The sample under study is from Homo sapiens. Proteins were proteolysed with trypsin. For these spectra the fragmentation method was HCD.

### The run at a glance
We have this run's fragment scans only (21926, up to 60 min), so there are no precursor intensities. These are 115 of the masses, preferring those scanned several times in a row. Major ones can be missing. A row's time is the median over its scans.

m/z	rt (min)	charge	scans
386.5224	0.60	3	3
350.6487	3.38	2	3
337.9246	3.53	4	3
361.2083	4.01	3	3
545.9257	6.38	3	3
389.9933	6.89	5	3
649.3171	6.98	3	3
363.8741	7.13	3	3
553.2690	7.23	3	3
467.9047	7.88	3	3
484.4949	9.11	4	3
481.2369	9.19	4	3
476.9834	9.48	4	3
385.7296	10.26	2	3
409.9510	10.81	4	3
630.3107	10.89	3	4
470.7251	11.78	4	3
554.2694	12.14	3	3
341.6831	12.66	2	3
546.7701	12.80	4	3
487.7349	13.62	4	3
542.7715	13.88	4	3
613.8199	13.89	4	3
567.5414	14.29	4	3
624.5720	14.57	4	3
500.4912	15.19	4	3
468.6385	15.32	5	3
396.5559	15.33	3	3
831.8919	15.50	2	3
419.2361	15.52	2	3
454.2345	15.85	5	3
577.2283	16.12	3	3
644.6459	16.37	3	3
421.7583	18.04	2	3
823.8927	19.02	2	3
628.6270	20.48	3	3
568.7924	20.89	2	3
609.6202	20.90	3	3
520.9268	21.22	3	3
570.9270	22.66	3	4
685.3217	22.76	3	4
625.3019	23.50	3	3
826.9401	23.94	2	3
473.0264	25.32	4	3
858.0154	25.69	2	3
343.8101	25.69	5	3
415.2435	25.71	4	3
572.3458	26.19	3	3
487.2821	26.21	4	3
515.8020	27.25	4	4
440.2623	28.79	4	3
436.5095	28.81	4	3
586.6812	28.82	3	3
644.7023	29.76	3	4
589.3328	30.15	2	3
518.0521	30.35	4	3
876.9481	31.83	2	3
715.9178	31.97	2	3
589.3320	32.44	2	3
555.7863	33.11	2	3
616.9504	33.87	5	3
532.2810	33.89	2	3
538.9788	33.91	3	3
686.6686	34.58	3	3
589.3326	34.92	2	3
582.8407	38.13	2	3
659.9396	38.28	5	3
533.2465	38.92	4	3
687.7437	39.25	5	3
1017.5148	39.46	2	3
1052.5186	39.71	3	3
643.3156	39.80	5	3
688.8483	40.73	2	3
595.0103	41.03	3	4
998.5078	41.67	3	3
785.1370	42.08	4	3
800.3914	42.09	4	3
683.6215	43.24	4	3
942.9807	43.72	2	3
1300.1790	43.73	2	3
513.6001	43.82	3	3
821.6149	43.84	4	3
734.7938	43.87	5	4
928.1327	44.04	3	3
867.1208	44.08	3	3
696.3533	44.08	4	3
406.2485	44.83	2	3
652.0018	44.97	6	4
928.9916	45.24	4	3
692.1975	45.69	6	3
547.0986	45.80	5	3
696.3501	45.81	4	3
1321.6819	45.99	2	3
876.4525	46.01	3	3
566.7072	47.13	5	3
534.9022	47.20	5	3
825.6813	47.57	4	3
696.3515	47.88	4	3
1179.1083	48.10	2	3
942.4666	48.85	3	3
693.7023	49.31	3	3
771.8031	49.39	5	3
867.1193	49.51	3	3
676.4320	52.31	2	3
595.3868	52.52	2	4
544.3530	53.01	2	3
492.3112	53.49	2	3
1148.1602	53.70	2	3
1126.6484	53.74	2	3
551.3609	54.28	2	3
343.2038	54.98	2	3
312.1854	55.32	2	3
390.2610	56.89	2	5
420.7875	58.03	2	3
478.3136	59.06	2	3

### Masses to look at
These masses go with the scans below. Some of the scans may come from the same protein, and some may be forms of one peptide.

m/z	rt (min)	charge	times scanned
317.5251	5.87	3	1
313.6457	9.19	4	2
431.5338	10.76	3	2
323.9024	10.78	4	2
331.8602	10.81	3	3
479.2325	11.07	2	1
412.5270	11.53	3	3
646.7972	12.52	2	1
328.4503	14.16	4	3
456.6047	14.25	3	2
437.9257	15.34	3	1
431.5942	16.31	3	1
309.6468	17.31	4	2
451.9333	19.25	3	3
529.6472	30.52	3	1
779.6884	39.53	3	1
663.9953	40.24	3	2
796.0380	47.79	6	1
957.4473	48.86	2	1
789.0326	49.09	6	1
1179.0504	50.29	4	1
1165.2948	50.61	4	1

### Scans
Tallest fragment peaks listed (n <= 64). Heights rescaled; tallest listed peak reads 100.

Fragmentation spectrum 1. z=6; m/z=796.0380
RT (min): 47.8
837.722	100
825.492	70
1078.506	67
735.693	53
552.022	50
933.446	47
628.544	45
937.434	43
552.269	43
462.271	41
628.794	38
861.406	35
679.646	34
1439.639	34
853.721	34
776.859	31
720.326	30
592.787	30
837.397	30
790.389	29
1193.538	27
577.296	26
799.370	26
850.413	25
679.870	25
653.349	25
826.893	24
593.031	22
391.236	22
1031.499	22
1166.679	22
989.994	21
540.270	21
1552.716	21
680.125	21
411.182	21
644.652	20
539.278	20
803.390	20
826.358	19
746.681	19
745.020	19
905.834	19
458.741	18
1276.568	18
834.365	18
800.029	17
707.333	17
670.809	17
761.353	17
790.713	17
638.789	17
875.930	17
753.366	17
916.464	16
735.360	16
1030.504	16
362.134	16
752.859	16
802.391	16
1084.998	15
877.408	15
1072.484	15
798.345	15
Leading candidate: no reliable match

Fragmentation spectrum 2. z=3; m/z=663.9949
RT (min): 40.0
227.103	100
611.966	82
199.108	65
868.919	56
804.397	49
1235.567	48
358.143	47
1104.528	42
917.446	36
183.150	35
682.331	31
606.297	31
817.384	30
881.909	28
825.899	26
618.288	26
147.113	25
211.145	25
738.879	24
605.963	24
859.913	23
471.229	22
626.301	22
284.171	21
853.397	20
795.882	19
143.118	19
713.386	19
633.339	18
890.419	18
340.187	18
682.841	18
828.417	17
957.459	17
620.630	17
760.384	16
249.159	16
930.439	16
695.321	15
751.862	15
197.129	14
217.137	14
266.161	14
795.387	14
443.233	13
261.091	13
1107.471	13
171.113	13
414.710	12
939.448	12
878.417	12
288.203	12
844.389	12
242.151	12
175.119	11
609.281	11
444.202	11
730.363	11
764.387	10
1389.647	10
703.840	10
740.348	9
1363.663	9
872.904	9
Leading candidate: LPEMLK[Carbamyl]MFEDRLC[Carbamidomethyl]HK (favoured, 65%); alternatively [Carbamyl]-LPEMLKMFEDRLC[Carbamidomethyl]HK (outside chance, 25%)
The site of the modification is ambiguous.
From: Glutathione S-transferase class-mu 26 kDa isozyme (P08515, Schistosoma japonicum)
Fragments explained for the first candidate: 147.113 = y1 | 183.150 = a2 | 211.145 = b2 | 266.161 = y2-H2O | 284.171 = y2 | 340.187 = b3 | 358.143 = PEM internal | 414.710 = y6++ | 443.233 = a4 | 444.202 = y3 | 471.229 = b4 | 609.281 = y9-H2O++ | 618.288 = y9++ | 626.301 = y14+++ | 695.321 = y10-NH3++ | 703.840 = y10++ | 713.386 = y5 | 751.862 = y11-NH3++ | 760.384 = y11++ | 817.384 = y12-NH3++ | 825.899 = y12++ | 828.417 = y6 | 881.909 = y13-NH3++ | 890.419 = y13++ | 930.439 = y14-NH3++ | 939.448 = y7-H2O | 957.459 = y7 | 1104.528 = y8 | 1235.567 = y9 | 1389.647 = y10-NH3

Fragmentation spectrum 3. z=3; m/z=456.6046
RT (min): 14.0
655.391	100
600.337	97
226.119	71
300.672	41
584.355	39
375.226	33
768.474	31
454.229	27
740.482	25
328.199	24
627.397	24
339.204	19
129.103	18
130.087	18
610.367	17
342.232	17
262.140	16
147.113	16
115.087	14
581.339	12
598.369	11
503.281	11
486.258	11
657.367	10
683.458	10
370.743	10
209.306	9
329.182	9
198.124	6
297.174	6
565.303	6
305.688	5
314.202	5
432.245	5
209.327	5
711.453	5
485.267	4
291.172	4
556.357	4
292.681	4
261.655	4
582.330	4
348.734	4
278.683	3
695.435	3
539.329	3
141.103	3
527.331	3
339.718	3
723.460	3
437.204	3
Leading candidate: [Carbamidomethyl]-KRIEAIPQIDK (uncertain, 55%); alternatively K[Carbamidomethyl]RIEAIPQIDK (outside chance, 15%); alternatively KRIE[Carbamidomethyl]AIPQIDK (outside chance, 5%)
The site of the modification is ambiguous.
From: Glutathione S-transferase class-mu 26 kDa isozyme (P08515, Schistosoma japonicum), if the peptide is right
Fragments explained for the first candidate: 129.103 = y1-H2O | 130.087 = y1-NH3 | 147.113 = y1 | 198.124 = PQ-CO internal | 226.119 = PQ internal | 262.140 = y2 | 292.681 = b4++ | 300.672 = y5++ | 328.199 = b5++ | 339.204 = IPQ internal | 375.226 = y3 | 454.229 = PQID internal | 486.258 = y4-NH3 | 503.281 = y4 | 556.357 = a4 | 582.330 = y5-H2O | 584.355 = b4 | 600.337 = y5 | 627.397 = a5 | 655.391 = b5 | 740.482 = a6 | 768.474 = b6

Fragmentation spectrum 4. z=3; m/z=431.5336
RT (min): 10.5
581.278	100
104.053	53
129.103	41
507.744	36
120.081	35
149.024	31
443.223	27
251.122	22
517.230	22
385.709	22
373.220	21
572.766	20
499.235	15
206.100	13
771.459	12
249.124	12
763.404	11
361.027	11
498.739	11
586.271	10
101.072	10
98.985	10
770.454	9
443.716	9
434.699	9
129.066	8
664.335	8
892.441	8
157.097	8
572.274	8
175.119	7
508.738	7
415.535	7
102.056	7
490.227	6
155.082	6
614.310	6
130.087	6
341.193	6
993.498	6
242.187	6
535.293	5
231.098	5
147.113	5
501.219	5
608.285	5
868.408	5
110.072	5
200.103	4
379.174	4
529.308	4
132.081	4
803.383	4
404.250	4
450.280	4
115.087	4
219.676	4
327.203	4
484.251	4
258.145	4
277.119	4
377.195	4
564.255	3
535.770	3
Leading candidate: MFEDRLC[Carbamidomethyl]H[Carbamidomethyl]K (probable, 90%)
From: Glutathione S-transferase class-mu 26 kDa isozyme (P08515, Schistosoma japonicum)
Peaks accounted for: 102.056 = immonium E | 104.053 = immonium M | 110.072 = immonium H | 120.081 = immonium F | 129.103 = y1-H2O | 130.087 = y1-NH3 | 147.113 = y1 | 249.124 = FE-CO internal | 251.122 = a2 | 277.119 = FE internal | 341.193 = y2 | 377.195 = y5-NH3++ | 385.709 = y5++ | 443.223 = y6++ | 498.739 = y7-H2O++ | 499.235 = y7-NH3++ | 507.744 = y7++ | 572.274 = y8-H2O++ | 572.766 = y8-NH3++ | 581.278 = y8++ | 614.310 = y4 | 868.408 = y6-NH3

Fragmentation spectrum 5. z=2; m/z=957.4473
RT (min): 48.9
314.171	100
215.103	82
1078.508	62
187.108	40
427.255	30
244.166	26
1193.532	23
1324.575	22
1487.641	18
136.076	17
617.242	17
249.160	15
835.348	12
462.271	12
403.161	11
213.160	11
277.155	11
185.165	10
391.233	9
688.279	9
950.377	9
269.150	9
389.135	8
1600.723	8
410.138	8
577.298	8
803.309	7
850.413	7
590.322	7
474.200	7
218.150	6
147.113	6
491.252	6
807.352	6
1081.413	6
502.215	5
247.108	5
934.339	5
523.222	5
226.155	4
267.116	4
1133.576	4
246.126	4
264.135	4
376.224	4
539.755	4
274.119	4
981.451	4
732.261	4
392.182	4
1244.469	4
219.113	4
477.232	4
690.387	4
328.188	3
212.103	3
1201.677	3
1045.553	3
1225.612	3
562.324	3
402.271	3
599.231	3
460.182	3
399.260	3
Leading candidate: DVVLYMDPMC[Carbamidomethyl]LDAFPK (secure, 99%)
From: Glutathione S-transferase class-mu 26 kDa isozyme (P08515, Schistosoma japonicum)
Peaks accounted for: 136.076 = immonium Y | 147.113 = y1 | 185.165 = VL-CO internal | 187.108 = a2 | 213.160 = VL internal | 215.103 = b2 | 219.113 = AF internal | 226.155 = y2-H2O | 244.166 = y2 | 249.160 = LY-CO internal | 277.155 = LY internal | 314.171 = b3 | 376.224 = VLY internal | 389.135 = PMC[Carbamidomethyl] internal | 391.233 = y3 | 399.260 = a4 | 410.138 = YMD internal | 427.255 = b4 | 462.271 = y4 | 502.215 = PMC[Carbamidomethyl]L internal | 523.222 = LYMD internal | 539.755 = y9++ | 562.324 = a5 | 577.298 = y5 | 590.322 = b5 | 617.242 = PMC[Carbamidomethyl]LD internal | 688.279 = PMC[Carbamidomethyl]LDA internal | 690.387 = y6 | 850.413 = y7 | 981.451 = y8 | 1078.508 = y9 | 1193.532 = y10 | 1324.575 = y11 | 1487.641 = y12 | 1600.723 = y13

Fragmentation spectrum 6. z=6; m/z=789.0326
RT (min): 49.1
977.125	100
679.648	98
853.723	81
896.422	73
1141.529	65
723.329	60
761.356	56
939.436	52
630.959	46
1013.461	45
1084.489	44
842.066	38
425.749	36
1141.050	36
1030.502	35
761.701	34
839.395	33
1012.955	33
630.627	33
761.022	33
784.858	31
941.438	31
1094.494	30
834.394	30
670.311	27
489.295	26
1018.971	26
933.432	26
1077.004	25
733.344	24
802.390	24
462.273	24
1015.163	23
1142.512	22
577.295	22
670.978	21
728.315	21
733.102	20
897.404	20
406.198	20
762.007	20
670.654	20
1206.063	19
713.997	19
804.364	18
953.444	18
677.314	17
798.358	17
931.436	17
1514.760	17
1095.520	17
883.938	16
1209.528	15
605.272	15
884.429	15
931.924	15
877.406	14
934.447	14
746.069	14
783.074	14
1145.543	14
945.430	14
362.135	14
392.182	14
Leading candidate: unidentified

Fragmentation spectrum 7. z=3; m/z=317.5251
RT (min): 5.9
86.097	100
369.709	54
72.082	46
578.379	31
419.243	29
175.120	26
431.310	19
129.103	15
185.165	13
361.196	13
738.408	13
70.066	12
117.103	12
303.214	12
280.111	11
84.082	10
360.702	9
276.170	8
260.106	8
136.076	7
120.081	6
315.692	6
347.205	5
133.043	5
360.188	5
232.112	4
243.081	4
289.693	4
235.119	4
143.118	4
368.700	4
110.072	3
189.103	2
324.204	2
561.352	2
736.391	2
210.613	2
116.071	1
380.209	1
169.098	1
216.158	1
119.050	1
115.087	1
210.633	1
Leading candidate: LVC[Carbamidomethyl]FKKR (secure, 99%)
From: Glutathione S-transferase class-mu 26 kDa isozyme (P08515, Schistosoma japonicum)
Peaks accounted for: 72.082 = immonium V | 84.082 = immonium K-NH3 | 86.097 = immonium L/I | 120.081 = immonium F | 133.043 = immonium C(cam) | 175.120 = y1 | 185.165 = a2 | 216.158 = y3++ | 232.112 = VC[Carbamidomethyl]-CO internal | 260.106 = VC[Carbamidomethyl] internal | 276.170 = FK internal | 289.693 = y4++ | 303.214 = y2 | 361.196 = y5-NH3++ | 369.709 = y5++ | 419.243 = y6++ | 431.310 = y3 | 561.352 = y4-NH3 | 578.379 = y4 | 738.408 = y5

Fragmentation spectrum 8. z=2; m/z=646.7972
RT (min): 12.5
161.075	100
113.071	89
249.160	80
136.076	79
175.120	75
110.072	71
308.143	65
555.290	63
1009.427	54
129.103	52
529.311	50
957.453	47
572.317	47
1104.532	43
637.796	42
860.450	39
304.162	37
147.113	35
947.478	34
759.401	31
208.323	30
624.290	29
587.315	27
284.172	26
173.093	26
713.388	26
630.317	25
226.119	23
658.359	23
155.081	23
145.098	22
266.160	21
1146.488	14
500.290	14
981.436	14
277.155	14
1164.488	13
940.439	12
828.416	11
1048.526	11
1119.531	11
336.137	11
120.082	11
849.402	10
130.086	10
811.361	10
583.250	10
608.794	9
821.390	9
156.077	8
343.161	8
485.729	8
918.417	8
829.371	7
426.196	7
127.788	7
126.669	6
Leading candidate: [Carbamidomethyl]-MFEDRLC[Carbamidomethyl]HK (favoured, 70%); alternatively M[Carbamidomethyl]FEDRLC[Carbamidomethyl]HK (outside chance, 15%)
The site of the modification is ambiguous.
From: Glutathione S-transferase class-mu 26 kDa isozyme (P08515, Schistosoma japonicum)
Fragments explained for the first candidate: 110.072 = immonium H | 120.082 = immonium F | 129.103 = y1-H2O | 130.086 = y1-NH3 | 147.113 = y1 | 161.075 = a1 | 266.160 = y2-H2O | 284.172 = y2 | 308.143 = a2 | 336.137 = b2 | 426.196 = y3-H2O | 637.796 = prec-H2O++ | 713.388 = y5 | 828.416 = y6 | 849.402 = b6 | 940.439 = y7-NH3 | 957.453 = y7 | 981.436 = a7 | 1009.427 = b7 | 1104.532 = y8 | 1146.488 = b8

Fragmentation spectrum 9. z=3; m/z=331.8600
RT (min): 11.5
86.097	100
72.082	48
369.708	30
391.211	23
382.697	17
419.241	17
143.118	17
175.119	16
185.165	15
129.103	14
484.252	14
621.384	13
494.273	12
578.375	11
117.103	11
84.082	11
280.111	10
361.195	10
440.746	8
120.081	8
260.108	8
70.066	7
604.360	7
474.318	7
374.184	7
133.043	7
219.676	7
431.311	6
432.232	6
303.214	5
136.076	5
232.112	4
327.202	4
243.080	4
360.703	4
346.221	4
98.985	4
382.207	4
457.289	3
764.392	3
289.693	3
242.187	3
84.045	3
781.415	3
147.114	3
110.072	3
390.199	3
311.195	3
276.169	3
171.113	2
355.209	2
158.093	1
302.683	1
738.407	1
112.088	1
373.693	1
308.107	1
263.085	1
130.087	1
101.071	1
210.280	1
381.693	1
Against scan 7, this peptide measures about 43.00 Da heavier. Recurring here: scan 7's y1 and y2. Shifted by that mass, divided by the ion's charge: scan 7's y3 to 474.318, y4 to 621.384, y4++ to 311.195, y5 to 781.415, y5++ to 391.211.
Leading candidate: LVC[Carbamidomethyl]FK[Carbamyl]KR (favoured, 65%); alternatively LVC[Carbamidomethyl]FKK[Carbamyl]R (outside chance, 20%)
The site of the modification is ambiguous.
From: Glutathione S-transferase class-mu 26 kDa isozyme (P08515, Schistosoma japonicum)
Fragments explained for the first candidate: 72.082 = immonium V | 84.082 = immonium K-NH3 | 86.097 = immonium L/I | 112.088 = immonium R-NH3 | 120.081 = immonium F | 133.043 = immonium C(cam) | 158.093 = y1-NH3 | 175.119 = y1 | 185.165 = a2 | 232.112 = VC[Carbamidomethyl]-CO internal | 260.108 = VC[Carbamidomethyl] internal | 280.111 = C[Carbamidomethyl]F-CO internal | 302.683 = y4-NH3++ | 303.214 = y2 | 308.107 = C[Carbamidomethyl]F internal | 311.195 = y4++ | 382.697 = y5-NH3++ | 391.211 = y5++ | 432.232 = y6-NH3++ | 440.746 = y6++ | 457.289 = y3-NH3 | 474.318 = y3 | 604.360 = y4-NH3 | 621.384 = y4 | 764.392 = y5-NH3 | 781.415 = y5

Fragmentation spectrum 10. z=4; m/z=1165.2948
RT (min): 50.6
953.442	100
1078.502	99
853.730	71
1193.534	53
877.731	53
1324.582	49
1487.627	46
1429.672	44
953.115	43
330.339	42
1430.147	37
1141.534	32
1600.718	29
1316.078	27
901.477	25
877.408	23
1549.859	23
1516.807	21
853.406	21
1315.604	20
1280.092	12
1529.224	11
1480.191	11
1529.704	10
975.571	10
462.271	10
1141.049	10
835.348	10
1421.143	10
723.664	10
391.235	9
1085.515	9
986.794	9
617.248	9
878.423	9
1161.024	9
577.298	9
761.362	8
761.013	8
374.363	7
Leading candidate: LC[Carbamidomethyl]HKTYLN[Deamidated]GDHVTHPDFMLYDALDVVLYMDPMC[Carbamidomethyl]LDAFPK isolated at M+2 (probable, 90%)
From: Glutathione S-transferase class-mu 26 kDa isozyme (P08515, Schistosoma japonicum)
Peaks accounted for: 391.235 = y3 | 462.271 = y4 | 577.298 = y5 | 617.248 = PMC[Carbamidomethyl]LD internal | 761.013 = b19+++ | 853.730 = b21+++ | 877.408 = b22+++ | 953.442 = b24+++ | 1078.502 = y9 | 1141.049 = b19++ | 1193.534 = y10 | 1280.092 = b21++ | 1315.604 = b22++ | 1324.582 = y11 | 1421.143 = b24-NH3++ | 1429.672 = b24++ | 1487.627 = y12 | 1600.718 = y13

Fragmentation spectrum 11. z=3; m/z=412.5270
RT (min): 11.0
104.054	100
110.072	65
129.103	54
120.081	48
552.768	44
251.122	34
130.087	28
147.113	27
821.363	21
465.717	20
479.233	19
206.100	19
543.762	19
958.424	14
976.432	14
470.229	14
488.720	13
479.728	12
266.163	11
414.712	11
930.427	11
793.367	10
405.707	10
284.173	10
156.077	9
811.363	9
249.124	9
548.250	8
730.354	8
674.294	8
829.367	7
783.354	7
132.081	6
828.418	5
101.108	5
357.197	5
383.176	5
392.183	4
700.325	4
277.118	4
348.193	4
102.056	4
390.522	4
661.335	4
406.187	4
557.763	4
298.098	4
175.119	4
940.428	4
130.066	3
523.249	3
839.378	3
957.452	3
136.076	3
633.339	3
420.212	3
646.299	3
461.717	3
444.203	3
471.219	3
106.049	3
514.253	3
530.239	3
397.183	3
Compared with scan 4, the neutral mass is about 57.02 Da lighter. Shared peaks include scan 4's y1. Shifted by that mass, divided by the ion's charge: that scan's y2 to 284.173, y5++ to 357.197, y6++ to 414.712, y7++ to 479.233, y8++ to 552.768.
Leading candidate: MFEDRLC[Carbamidomethyl]HK (secure, 99%)
From: Glutathione S-transferase class-mu 26 kDa isozyme (P08515, Schistosoma japonicum)
Peaks accounted for: 101.108 = immonium K | 102.056 = immonium E | 104.054 = immonium M | 110.072 = immonium H | 120.081 = immonium F | 129.103 = y1-H2O | 130.087 = y1-NH3 | 147.113 = y1 | 249.124 = FE-CO internal | 251.122 = a2 | 266.163 = y2-H2O | 277.118 = FE internal | 284.173 = y2 | 298.098 = C[Carbamidomethyl]H internal | 357.197 = y5++ | 405.707 = y6-H2O++ | 414.712 = y6++ | 444.203 = y3 | 470.229 = y7-H2O++ | 479.233 = y7++ | 543.762 = y8-H2O++ | 548.250 = FEDR internal | 552.768 = y8++ | 828.418 = y6 | 940.428 = y7-NH3 | 957.452 = y7

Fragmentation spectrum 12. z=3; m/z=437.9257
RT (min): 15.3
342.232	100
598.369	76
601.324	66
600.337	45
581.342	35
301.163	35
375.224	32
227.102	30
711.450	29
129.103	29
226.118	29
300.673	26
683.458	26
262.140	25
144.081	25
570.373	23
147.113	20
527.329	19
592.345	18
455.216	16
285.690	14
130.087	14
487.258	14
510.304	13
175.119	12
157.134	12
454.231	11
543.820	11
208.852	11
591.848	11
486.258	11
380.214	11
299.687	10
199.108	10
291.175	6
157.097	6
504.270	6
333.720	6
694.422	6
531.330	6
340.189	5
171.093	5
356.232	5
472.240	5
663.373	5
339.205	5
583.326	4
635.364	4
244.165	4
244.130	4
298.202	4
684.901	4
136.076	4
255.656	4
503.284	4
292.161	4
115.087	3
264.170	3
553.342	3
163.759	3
Leading candidate: KRIEAIPQ[Deamidated]IDK (probable, 95%)
From: Glutathione S-transferase class-mu 26 kDa isozyme (P08515, Schistosoma japonicum)
Peaks accounted for: 129.103 = y1-H2O | 130.087 = y1-NH3 | 147.113 = y1 | 199.108 = PQ[Deamidated]-CO internal | 227.102 = PQ[Deamidated] internal | 244.130 = y2-H2O | 255.656 = b4-NH3++ | 262.140 = y2 | 264.170 = b4++ | 291.175 = b5-NH3++ | 292.161 = y5-H2O++ | 299.687 = b5++ | 301.163 = y5++ | 340.189 = IPQ[Deamidated] internal | 356.232 = b6++ | 375.224 = y3 | 455.216 = PQ[Deamidated]ID internal | 486.258 = y4-H2O | 504.270 = y4 | 510.304 = b4-NH3 | 527.329 = b4 | 570.373 = a5 | 581.342 = b5-NH3 | 583.326 = b10++ | 592.345 = y10++ | 598.369 = b5 | 601.324 = y5 | 683.458 = a6 | 694.422 = b6-NH3 | 711.450 = b6

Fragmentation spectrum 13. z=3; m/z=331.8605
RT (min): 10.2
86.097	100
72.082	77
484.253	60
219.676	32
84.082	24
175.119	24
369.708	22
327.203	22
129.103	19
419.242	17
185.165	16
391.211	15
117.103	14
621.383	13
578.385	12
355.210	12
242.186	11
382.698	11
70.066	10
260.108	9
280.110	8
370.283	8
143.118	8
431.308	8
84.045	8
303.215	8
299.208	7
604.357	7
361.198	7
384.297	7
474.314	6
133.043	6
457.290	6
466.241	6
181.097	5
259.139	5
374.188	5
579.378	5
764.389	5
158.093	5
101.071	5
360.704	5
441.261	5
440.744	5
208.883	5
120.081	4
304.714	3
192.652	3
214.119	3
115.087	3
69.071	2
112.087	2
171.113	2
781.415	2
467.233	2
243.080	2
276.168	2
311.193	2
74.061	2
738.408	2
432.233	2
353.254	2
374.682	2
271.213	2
Against scan 7, this peptide measures about 43.01 Da heavier. The peaks in common include scan 7's y1 and y2. Moved by the same mass, divided by the ion's charge: that scan's y3 to 474.314, y4 to 621.383, y4++ to 311.193, y5 to 781.415, y5++ to 391.211.
Leading candidate: LVC[Carbamidomethyl]FK[Carbamyl]KR (probable, 85%)
From: Glutathione S-transferase class-mu 26 kDa isozyme (P08515, Schistosoma japonicum)
Peaks accounted for: 72.082 = immonium V | 84.082 = immonium K-NH3 | 86.097 = immonium L/I | 112.087 = immonium R-NH3 | 120.081 = immonium F | 133.043 = immonium C(cam) | 158.093 = y1-NH3 | 175.119 = y1 | 185.165 = a2 | 260.108 = VC[Carbamidomethyl] internal | 303.215 = y2 | 311.193 = y4++ | 382.698 = y5-NH3++ | 391.211 = y5++ | 432.233 = y6-NH3++ | 440.744 = y6++ | 457.290 = y3-NH3 | 474.314 = y3 | 604.357 = y4-NH3 | 621.383 = y4 | 764.389 = y5-NH3 | 781.415 = y5

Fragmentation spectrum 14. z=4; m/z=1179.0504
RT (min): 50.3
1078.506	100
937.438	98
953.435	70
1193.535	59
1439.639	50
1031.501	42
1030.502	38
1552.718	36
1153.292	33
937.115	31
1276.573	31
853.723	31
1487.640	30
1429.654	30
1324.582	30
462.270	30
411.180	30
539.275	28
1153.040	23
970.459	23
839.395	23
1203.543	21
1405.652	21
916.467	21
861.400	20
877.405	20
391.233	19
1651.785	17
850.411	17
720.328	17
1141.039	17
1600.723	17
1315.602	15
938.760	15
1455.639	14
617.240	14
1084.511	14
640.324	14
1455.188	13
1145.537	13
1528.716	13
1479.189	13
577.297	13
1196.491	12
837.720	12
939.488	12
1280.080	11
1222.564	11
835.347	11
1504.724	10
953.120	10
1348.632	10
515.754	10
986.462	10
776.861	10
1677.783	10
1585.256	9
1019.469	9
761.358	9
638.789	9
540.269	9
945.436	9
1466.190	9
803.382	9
Leading candidate: unidentified

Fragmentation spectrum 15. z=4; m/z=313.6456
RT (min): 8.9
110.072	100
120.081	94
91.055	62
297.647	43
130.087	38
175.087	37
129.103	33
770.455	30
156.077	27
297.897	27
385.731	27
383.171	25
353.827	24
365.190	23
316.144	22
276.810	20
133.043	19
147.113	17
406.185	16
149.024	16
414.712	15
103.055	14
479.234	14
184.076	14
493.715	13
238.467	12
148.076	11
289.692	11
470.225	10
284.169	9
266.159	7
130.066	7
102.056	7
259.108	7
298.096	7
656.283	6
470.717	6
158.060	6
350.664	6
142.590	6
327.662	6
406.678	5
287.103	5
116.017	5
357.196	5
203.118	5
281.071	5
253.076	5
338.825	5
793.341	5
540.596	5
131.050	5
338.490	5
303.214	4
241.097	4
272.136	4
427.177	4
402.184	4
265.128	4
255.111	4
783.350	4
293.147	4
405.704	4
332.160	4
Compared with scan 11, the neutral mass is about 15.99 Da heavier. Shared peaks include scan 11's y1, y2, y5++, y6++ and y7++.
Leading candidate: M[Oxidation]FEDRLC[Carbamidomethyl]HK (secure, 99%)
From: Glutathione S-transferase class-mu 26 kDa isozyme (P08515, Schistosoma japonicum)
Peaks accounted for: 102.056 = immonium E | 110.072 = immonium H | 120.081 = immonium F | 129.103 = y1-H2O | 130.087 = y1-NH3 | 133.043 = immonium C(cam) | 142.590 = y2++ | 147.113 = y1 | 238.467 = y5+++ | 276.810 = y6+++ | 284.169 = y2 | 297.647 = prec-CH4SO++++ | 297.897 = prec-CH4SO++++ M+1 | 357.196 = y5++ | 405.704 = y6-H2O++ | 414.712 = y6++ | 427.177 = y3-NH3 | 470.225 = y7-H2O++ | 470.717 = y7-NH3++ | 479.234 = y7++

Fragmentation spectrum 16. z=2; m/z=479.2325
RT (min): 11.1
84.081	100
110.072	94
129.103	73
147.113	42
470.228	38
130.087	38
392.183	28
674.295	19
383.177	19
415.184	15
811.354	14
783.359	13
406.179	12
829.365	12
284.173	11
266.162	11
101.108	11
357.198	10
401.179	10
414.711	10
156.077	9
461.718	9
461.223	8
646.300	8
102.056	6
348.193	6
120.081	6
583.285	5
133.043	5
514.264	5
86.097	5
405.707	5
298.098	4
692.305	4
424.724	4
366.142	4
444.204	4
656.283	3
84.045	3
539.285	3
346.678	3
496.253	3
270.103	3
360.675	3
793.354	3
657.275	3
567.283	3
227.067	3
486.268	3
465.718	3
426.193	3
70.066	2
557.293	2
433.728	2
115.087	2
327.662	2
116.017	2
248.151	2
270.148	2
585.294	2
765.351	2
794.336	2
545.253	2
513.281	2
Compared with scan 11, this peptide measures about 278.11 Da lighter. The peaks in common include that scan's y1, y2, y3, y5++ and y6++.
Leading candidate: EDRLC[Carbamidomethyl]HK (secure, 99%)
From: Glutathione S-transferase class-mu 26 kDa isozyme (P08515, Schistosoma japonicum)
Peaks accounted for: 84.045 = immonium E-H2O | 84.081 = immonium K-NH3 | 86.097 = immonium L/I | 101.108 = immonium K | 102.056 = a1 | 110.072 = immonium H | 129.103 = y1-H2O | 130.087 = y1-NH3 | 133.043 = immonium C(cam) | 147.113 = y1 | 227.067 = b2-H2O | 266.162 = y2-H2O | 270.103 = C[Carbamidomethyl]H-CO internal | 284.173 = y2 | 298.098 = C[Carbamidomethyl]H internal | 357.198 = y5++ | 401.179 = b3 | 405.707 = y6-H2O++ | 406.179 = b6++ | 414.711 = y6++ | 426.193 = y3-H2O | 444.204 = y3 | 470.228 = prec-H2O++ | 486.268 = a4 | 496.253 = b4-H2O | 514.264 = b4 | 545.253 = DRLC[Carbamidomethyl] internal | 557.293 = y4 | 567.283 = RLC[Carbamidomethyl]H internal | 646.300 = a5 | 656.283 = b5-H2O | 674.295 = b5 | 783.359 = a6 | 811.354 = b6

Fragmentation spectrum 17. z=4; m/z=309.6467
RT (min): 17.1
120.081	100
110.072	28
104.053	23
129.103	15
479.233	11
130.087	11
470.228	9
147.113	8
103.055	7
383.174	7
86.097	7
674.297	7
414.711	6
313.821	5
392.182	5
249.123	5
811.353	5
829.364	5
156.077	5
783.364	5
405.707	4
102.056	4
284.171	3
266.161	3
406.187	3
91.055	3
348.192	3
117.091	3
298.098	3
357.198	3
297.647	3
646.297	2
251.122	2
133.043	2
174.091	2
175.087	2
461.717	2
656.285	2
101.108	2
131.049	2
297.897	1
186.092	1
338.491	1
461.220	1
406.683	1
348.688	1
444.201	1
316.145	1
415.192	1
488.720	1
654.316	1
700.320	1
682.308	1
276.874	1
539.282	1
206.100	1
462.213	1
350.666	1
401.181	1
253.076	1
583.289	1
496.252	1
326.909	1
The same neutral mass as scan 11, in a different charge state, but 6 min later. Recurring here: that scan's y1, y2, y3, y5++, y6++ and y7++.
Leading candidate: MFEDRLC[Carbamidomethyl]HK (secure, 99%)
From: Glutathione S-transferase class-mu 26 kDa isozyme (P08515, Schistosoma japonicum)
Peaks accounted for: 86.097 = immonium L/I | 101.108 = immonium K | 102.056 = immonium E | 104.053 = immonium M | 110.072 = immonium H | 120.081 = immonium F | 129.103 = y1-H2O | 130.087 = y1-NH3 | 133.043 = immonium C(cam) | 147.113 = y1 | 251.122 = a2 | 266.161 = y2-H2O | 284.171 = y2 | 298.098 = C[Carbamidomethyl]H internal | 348.688 = y5-NH3++ | 357.198 = y5++ | 401.181 = EDR internal | 405.707 = y6-H2O++ | 414.711 = y6++ | 444.201 = y3 | 470.228 = y7-H2O++ | 479.233 = y7++

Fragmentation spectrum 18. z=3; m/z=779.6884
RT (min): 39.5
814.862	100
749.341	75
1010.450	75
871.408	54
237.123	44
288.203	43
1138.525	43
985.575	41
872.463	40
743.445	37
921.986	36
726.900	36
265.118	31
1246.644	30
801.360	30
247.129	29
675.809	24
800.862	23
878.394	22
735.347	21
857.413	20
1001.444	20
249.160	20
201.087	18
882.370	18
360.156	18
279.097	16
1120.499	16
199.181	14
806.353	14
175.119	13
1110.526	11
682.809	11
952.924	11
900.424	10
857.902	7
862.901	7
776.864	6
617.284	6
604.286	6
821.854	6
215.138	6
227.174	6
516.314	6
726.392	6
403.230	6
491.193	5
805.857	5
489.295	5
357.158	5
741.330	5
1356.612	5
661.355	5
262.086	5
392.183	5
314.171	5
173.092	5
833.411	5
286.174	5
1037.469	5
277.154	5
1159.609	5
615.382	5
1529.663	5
Leading candidate: TYLNGDHVTHPDFMLYDALD (secure, 99%)
From: Glutathione S-transferase class-mu 26 kDa isozyme (P08515, Schistosoma japonicum)
Peaks accounted for: 237.123 = a2 | 247.129 = y2 | 249.160 = YL-CO internal | 265.118 = b2 | 277.154 = YL internal | 279.097 = YD internal | 360.156 = PDF internal | 392.183 = LYD internal | 491.193 = PDFM internal | 675.809 = b12++ | 749.341 = b13++ | 801.360 = b7 | 805.857 = b14-H2O++ | 806.353 = b14-NH3++ | 814.862 = b14++ | 862.901 = b15-NH3++ | 871.408 = b15++ | 900.424 = b8 | 952.924 = b16++ | 1001.444 = b17-H2O++ | 1010.450 = b17++ | 1037.469 = b18-NH3++ | 1110.526 = a10 | 1138.525 = b10

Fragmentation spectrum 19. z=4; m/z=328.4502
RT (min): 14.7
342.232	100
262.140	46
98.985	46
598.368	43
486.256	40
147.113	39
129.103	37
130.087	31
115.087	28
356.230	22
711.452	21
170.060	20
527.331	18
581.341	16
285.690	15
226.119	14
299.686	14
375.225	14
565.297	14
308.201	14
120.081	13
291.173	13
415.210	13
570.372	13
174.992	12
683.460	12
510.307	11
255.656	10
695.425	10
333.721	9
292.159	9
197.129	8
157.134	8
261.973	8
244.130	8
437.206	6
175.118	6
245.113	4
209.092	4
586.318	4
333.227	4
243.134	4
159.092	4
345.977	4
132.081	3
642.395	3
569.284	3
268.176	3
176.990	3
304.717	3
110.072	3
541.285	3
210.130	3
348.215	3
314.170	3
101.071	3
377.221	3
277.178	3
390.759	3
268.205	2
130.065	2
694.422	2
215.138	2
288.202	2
Compared with scan 12, the neutral mass is about 0.98 Da lighter. The peaks in common include that scan's b4, b5, b5++, b6, b6++, y1, y2 and y3.
Leading candidate: KRIEAIPQIDK (secure, 99%)
From: Glutathione S-transferase class-mu 26 kDa isozyme (P08515, Schistosoma japonicum)
Peaks accounted for: 101.071 = immonium Q | 129.103 = y1-H2O | 130.087 = y1-NH3 | 147.113 = y1 | 215.138 = IE-CO internal | 226.119 = PQ internal | 243.134 = IE internal | 244.130 = y2-H2O | 245.113 = y2-NH3 | 255.656 = b4-NH3++ | 262.140 = y2 | 268.176 = b2-NH3 | 291.173 = b5-NH3++ | 292.159 = y5-NH3++ | 299.686 = b5++ | 314.170 = IEA internal | 356.230 = b6++ | 375.225 = y3 | 486.256 = y4-NH3 | 510.307 = b4-NH3 | 527.331 = b4 | 570.372 = a5 | 581.341 = b5-NH3 | 598.368 = b5 | 683.460 = a6 | 694.422 = b6-NH3 | 711.452 = b6

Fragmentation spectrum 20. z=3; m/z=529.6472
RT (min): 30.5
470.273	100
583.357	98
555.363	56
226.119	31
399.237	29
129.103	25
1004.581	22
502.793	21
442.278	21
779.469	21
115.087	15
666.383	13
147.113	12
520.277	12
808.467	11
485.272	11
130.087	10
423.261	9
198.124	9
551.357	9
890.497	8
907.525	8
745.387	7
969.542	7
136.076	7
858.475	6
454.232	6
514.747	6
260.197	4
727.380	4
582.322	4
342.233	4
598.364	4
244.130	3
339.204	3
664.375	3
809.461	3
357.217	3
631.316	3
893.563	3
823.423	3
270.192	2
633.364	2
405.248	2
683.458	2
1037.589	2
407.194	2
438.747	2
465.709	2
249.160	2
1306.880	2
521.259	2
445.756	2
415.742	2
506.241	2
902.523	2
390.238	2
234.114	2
Leading candidate: RIEAIPQIDKYLK (secure, 99%)
From: Glutathione S-transferase class-mu 26 kDa isozyme (P08515, Schistosoma japonicum)
Peaks accounted for: 129.103 = y1-H2O | 130.087 = y1-NH3 | 136.076 = immonium Y | 147.113 = y1 | 198.124 = PQ-CO internal | 226.119 = PQ internal | 244.130 = DK internal | 260.197 = y2 | 270.192 = b2 | 339.204 = IPQ internal | 390.238 = y6++ | 399.237 = b3 | 405.248 = y3-H2O | 407.194 = DKY internal | 423.261 = y3 | 442.278 = a4 | 445.756 = y7-NH3++ | 454.232 = PQID internal | 470.273 = b4 | 485.272 = QIDK internal | 502.793 = y8++ | 520.277 = IDKY internal | 551.357 = y4 | 555.363 = a5 | 582.322 = PQIDK internal | 583.357 = b5 | 664.375 = b11++ | 666.383 = y5 | 745.387 = PQIDKY internal | 779.469 = y6 | 808.467 = b7 | 890.497 = y7-NH3 | 907.525 = y7 | 1004.581 = y8

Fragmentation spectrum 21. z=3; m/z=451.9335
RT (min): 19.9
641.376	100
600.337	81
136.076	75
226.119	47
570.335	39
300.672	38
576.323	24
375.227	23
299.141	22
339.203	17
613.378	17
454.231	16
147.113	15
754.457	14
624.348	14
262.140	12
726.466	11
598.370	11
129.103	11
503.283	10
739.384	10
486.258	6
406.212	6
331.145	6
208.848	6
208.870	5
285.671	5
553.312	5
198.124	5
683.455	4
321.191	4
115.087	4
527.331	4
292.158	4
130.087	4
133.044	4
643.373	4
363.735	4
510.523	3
Leading candidate: [Carbamyl]-KRIEAIPQIDK (uncertain, 50%); alternatively K[Carbamyl]RIEAIPQIDK (uncertain, 40%)
The site of the modification is ambiguous.
From: Glutathione S-transferase class-mu 26 kDa isozyme (P08515, Schistosoma japonicum)
Fragments explained for the first candidate: 129.103 = y1-H2O | 130.087 = y1-NH3 | 147.113 = y1 | 198.124 = PQ-CO internal | 226.119 = PQ internal | 262.140 = y2 | 285.671 = b4++ | 292.158 = y5-NH3++ | 300.672 = y5++ | 321.191 = b5++ | 339.203 = IPQ internal | 375.227 = y3 | 454.231 = PQID internal | 486.258 = y4-NH3 | 503.283 = y4 | 553.312 = b4-NH3 | 570.335 = b4 | 600.337 = y5 | 613.378 = a5 | 624.348 = b5-NH3 | 641.376 = b5 | 726.466 = a6 | 754.457 = b6

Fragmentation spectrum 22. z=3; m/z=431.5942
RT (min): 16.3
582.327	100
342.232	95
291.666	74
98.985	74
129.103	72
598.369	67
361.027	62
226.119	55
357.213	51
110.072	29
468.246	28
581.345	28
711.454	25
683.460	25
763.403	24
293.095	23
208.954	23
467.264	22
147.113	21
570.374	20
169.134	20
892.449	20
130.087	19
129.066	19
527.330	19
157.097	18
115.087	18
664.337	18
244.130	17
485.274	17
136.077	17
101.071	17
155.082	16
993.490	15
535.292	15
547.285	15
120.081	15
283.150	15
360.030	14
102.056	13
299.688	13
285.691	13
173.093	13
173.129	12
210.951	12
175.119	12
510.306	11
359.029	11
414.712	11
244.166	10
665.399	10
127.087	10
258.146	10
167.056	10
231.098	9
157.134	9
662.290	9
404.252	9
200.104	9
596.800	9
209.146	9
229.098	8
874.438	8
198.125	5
Against scan 19, the neutral mass is about 18.01 Da lighter. Shared peaks include that scan's b4, b5, b5++, b6 and y1. Shifted by that mass: that scan's y2 to 244.130, y3 to 357.213.
Leading candidate: KRIEAIPQID[Dehydrated]K (probable, 90%)
From: Glutathione S-transferase class-mu 26 kDa isozyme (P08515, Schistosoma japonicum)
Peaks accounted for: 101.071 = immonium Q | 102.056 = immonium E | 129.103 = y1-H2O | 130.087 = y1-NH3 | 147.113 = y1 | 226.119 = y2-H2O | 244.130 = y2 | 283.150 = y5-NH3++ | 291.666 = y5++ | 299.688 = b5++ | 357.213 = y3 | 467.264 = y4-H2O | 468.246 = y4-NH3 | 485.274 = y4 | 510.306 = b4-NH3 | 527.330 = b4 | 570.374 = a5 | 581.345 = b5-NH3 | 582.327 = y5 | 598.369 = b5 | 683.460 = a6 | 711.454 = b6

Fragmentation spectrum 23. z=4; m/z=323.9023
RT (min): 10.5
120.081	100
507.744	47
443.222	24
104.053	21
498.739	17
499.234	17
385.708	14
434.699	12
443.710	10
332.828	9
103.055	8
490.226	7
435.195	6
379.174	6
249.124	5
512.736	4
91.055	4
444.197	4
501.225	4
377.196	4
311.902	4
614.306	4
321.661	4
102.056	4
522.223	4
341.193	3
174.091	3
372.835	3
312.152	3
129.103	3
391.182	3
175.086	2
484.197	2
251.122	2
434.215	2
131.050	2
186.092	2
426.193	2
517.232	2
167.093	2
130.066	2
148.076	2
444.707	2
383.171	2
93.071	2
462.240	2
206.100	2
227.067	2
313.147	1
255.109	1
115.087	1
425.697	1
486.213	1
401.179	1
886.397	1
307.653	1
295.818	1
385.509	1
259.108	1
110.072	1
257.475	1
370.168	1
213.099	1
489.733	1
Same neutral mass as scan 4, at another charge and at about the same time. The peaks in common include that scan's y2, y4, y5++, y6++ and y7++.
Leading candidate: MFEDRLC[Carbamidomethyl]H[Carbamidomethyl]K (favoured, 75%)
From: Glutathione S-transferase class-mu 26 kDa isozyme (P08515, Schistosoma japonicum), if the peptide is right
Peaks accounted for: 102.056 = immonium E | 104.053 = immonium M | 110.072 = immonium H | 120.081 = immonium F | 129.103 = y1-H2O | 251.122 = a2 | 257.475 = y5+++ | 295.818 = y6+++ | 307.653 = y4++ | 341.193 = y2 | 377.196 = y5-NH3++ | 383.171 = EDR-H2O internal | 385.708 = y5++ | 401.179 = EDR internal | 434.215 = y6-H2O++ | 443.222 = y6++ | 484.197 = y3-NH3 | 498.739 = y7-H2O++ | 499.234 = y7-NH3++ | 501.225 = y3 | 507.744 = y7++ | 614.306 = y4

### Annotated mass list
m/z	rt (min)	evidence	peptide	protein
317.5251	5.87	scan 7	LVC[Carbamidomethyl]FKKR	Glutathione S-transferase class-mu 26 kDa isozyme (P08515)
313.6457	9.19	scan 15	M[Oxidation]FEDRLC[Carbamidomethyl]HK	Glutathione S-transferase class-mu 26 kDa isozyme (P08515)
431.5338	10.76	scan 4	MFEDRLC[Carbamidomethyl]H[Carbamidomethyl]K	Glutathione S-transferase class-mu 26 kDa isozyme (P08515)
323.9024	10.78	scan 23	MFEDRLC[Carbamidomethyl]H[Carbamidomethyl]K (uncertain)	Glutathione S-transferase class-mu 26 kDa isozyme (P08515), if the peptide is right
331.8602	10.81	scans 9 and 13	LVC[Carbamidomethyl]FK[Carbamyl]KR	Glutathione S-transferase class-mu 26 kDa isozyme (P08515)
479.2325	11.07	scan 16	EDRLC[Carbamidomethyl]HK	Glutathione S-transferase class-mu 26 kDa isozyme (P08515)
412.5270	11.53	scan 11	MFEDRLC[Carbamidomethyl]HK	Glutathione S-transferase class-mu 26 kDa isozyme (P08515)
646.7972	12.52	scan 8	[Carbamidomethyl]-MFEDRLC[Carbamidomethyl]HK (site uncertain)	Glutathione S-transferase class-mu 26 kDa isozyme (P08515)
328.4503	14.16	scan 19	KRIEAIPQIDK	Glutathione S-transferase class-mu 26 kDa isozyme (P08515)
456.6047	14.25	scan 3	[Carbamidomethyl]-KRIEAIPQIDK (uncertain)	Glutathione S-transferase class-mu 26 kDa isozyme (P08515), if the peptide is right
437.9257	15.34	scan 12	KRIEAIPQ[Deamidated]IDK	Glutathione S-transferase class-mu 26 kDa isozyme (P08515)
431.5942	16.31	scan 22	KRIEAIPQID[Dehydrated]K	Glutathione S-transferase class-mu 26 kDa isozyme (P08515)
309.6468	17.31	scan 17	MFEDRLC[Carbamidomethyl]HK	Glutathione S-transferase class-mu 26 kDa isozyme (P08515)
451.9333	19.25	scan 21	[Carbamyl]-KRIEAIPQIDK (site uncertain)	Glutathione S-transferase class-mu 26 kDa isozyme (P08515)
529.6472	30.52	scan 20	RIEAIPQIDKYLK	Glutathione S-transferase class-mu 26 kDa isozyme (P08515)
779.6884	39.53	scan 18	TYLNGDHVTHPDFMLYDALD	Glutathione S-transferase class-mu 26 kDa isozyme (P08515)
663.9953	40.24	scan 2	LPEMLK[Carbamyl]MFEDRLC[Carbamidomethyl]HK (site uncertain)	Glutathione S-transferase class-mu 26 kDa isozyme (P08515)
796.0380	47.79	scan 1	not assigned	-
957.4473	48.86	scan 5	DVVLYMDPMC[Carbamidomethyl]LDAFPK	Glutathione S-transferase class-mu 26 kDa isozyme (P08515)
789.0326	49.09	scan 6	not assigned	-
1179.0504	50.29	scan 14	not assigned	-
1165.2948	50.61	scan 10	LC[Carbamidomethyl]HKTYLN[Deamidated]GDHVTHPDFMLYDALDVVLYMDPMC[Carbamidomethyl]LDAFPK isolated at M+2	Glutathione S-transferase class-mu 26 kDa isozyme (P08515)

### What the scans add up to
- Scans 2, 4, 5, 7, 8, 9, 10, 11, 12, 13, 15, 16, 17, 18, 19, 20, 21 and 22: 9 peptides of Glutathione S-transferase class-mu 26 kDa isozyme (P08515, Schistosoma japonicum). These scans cover residues 126-194 of its 218 residues. Scans 3 and 23 may belong here too.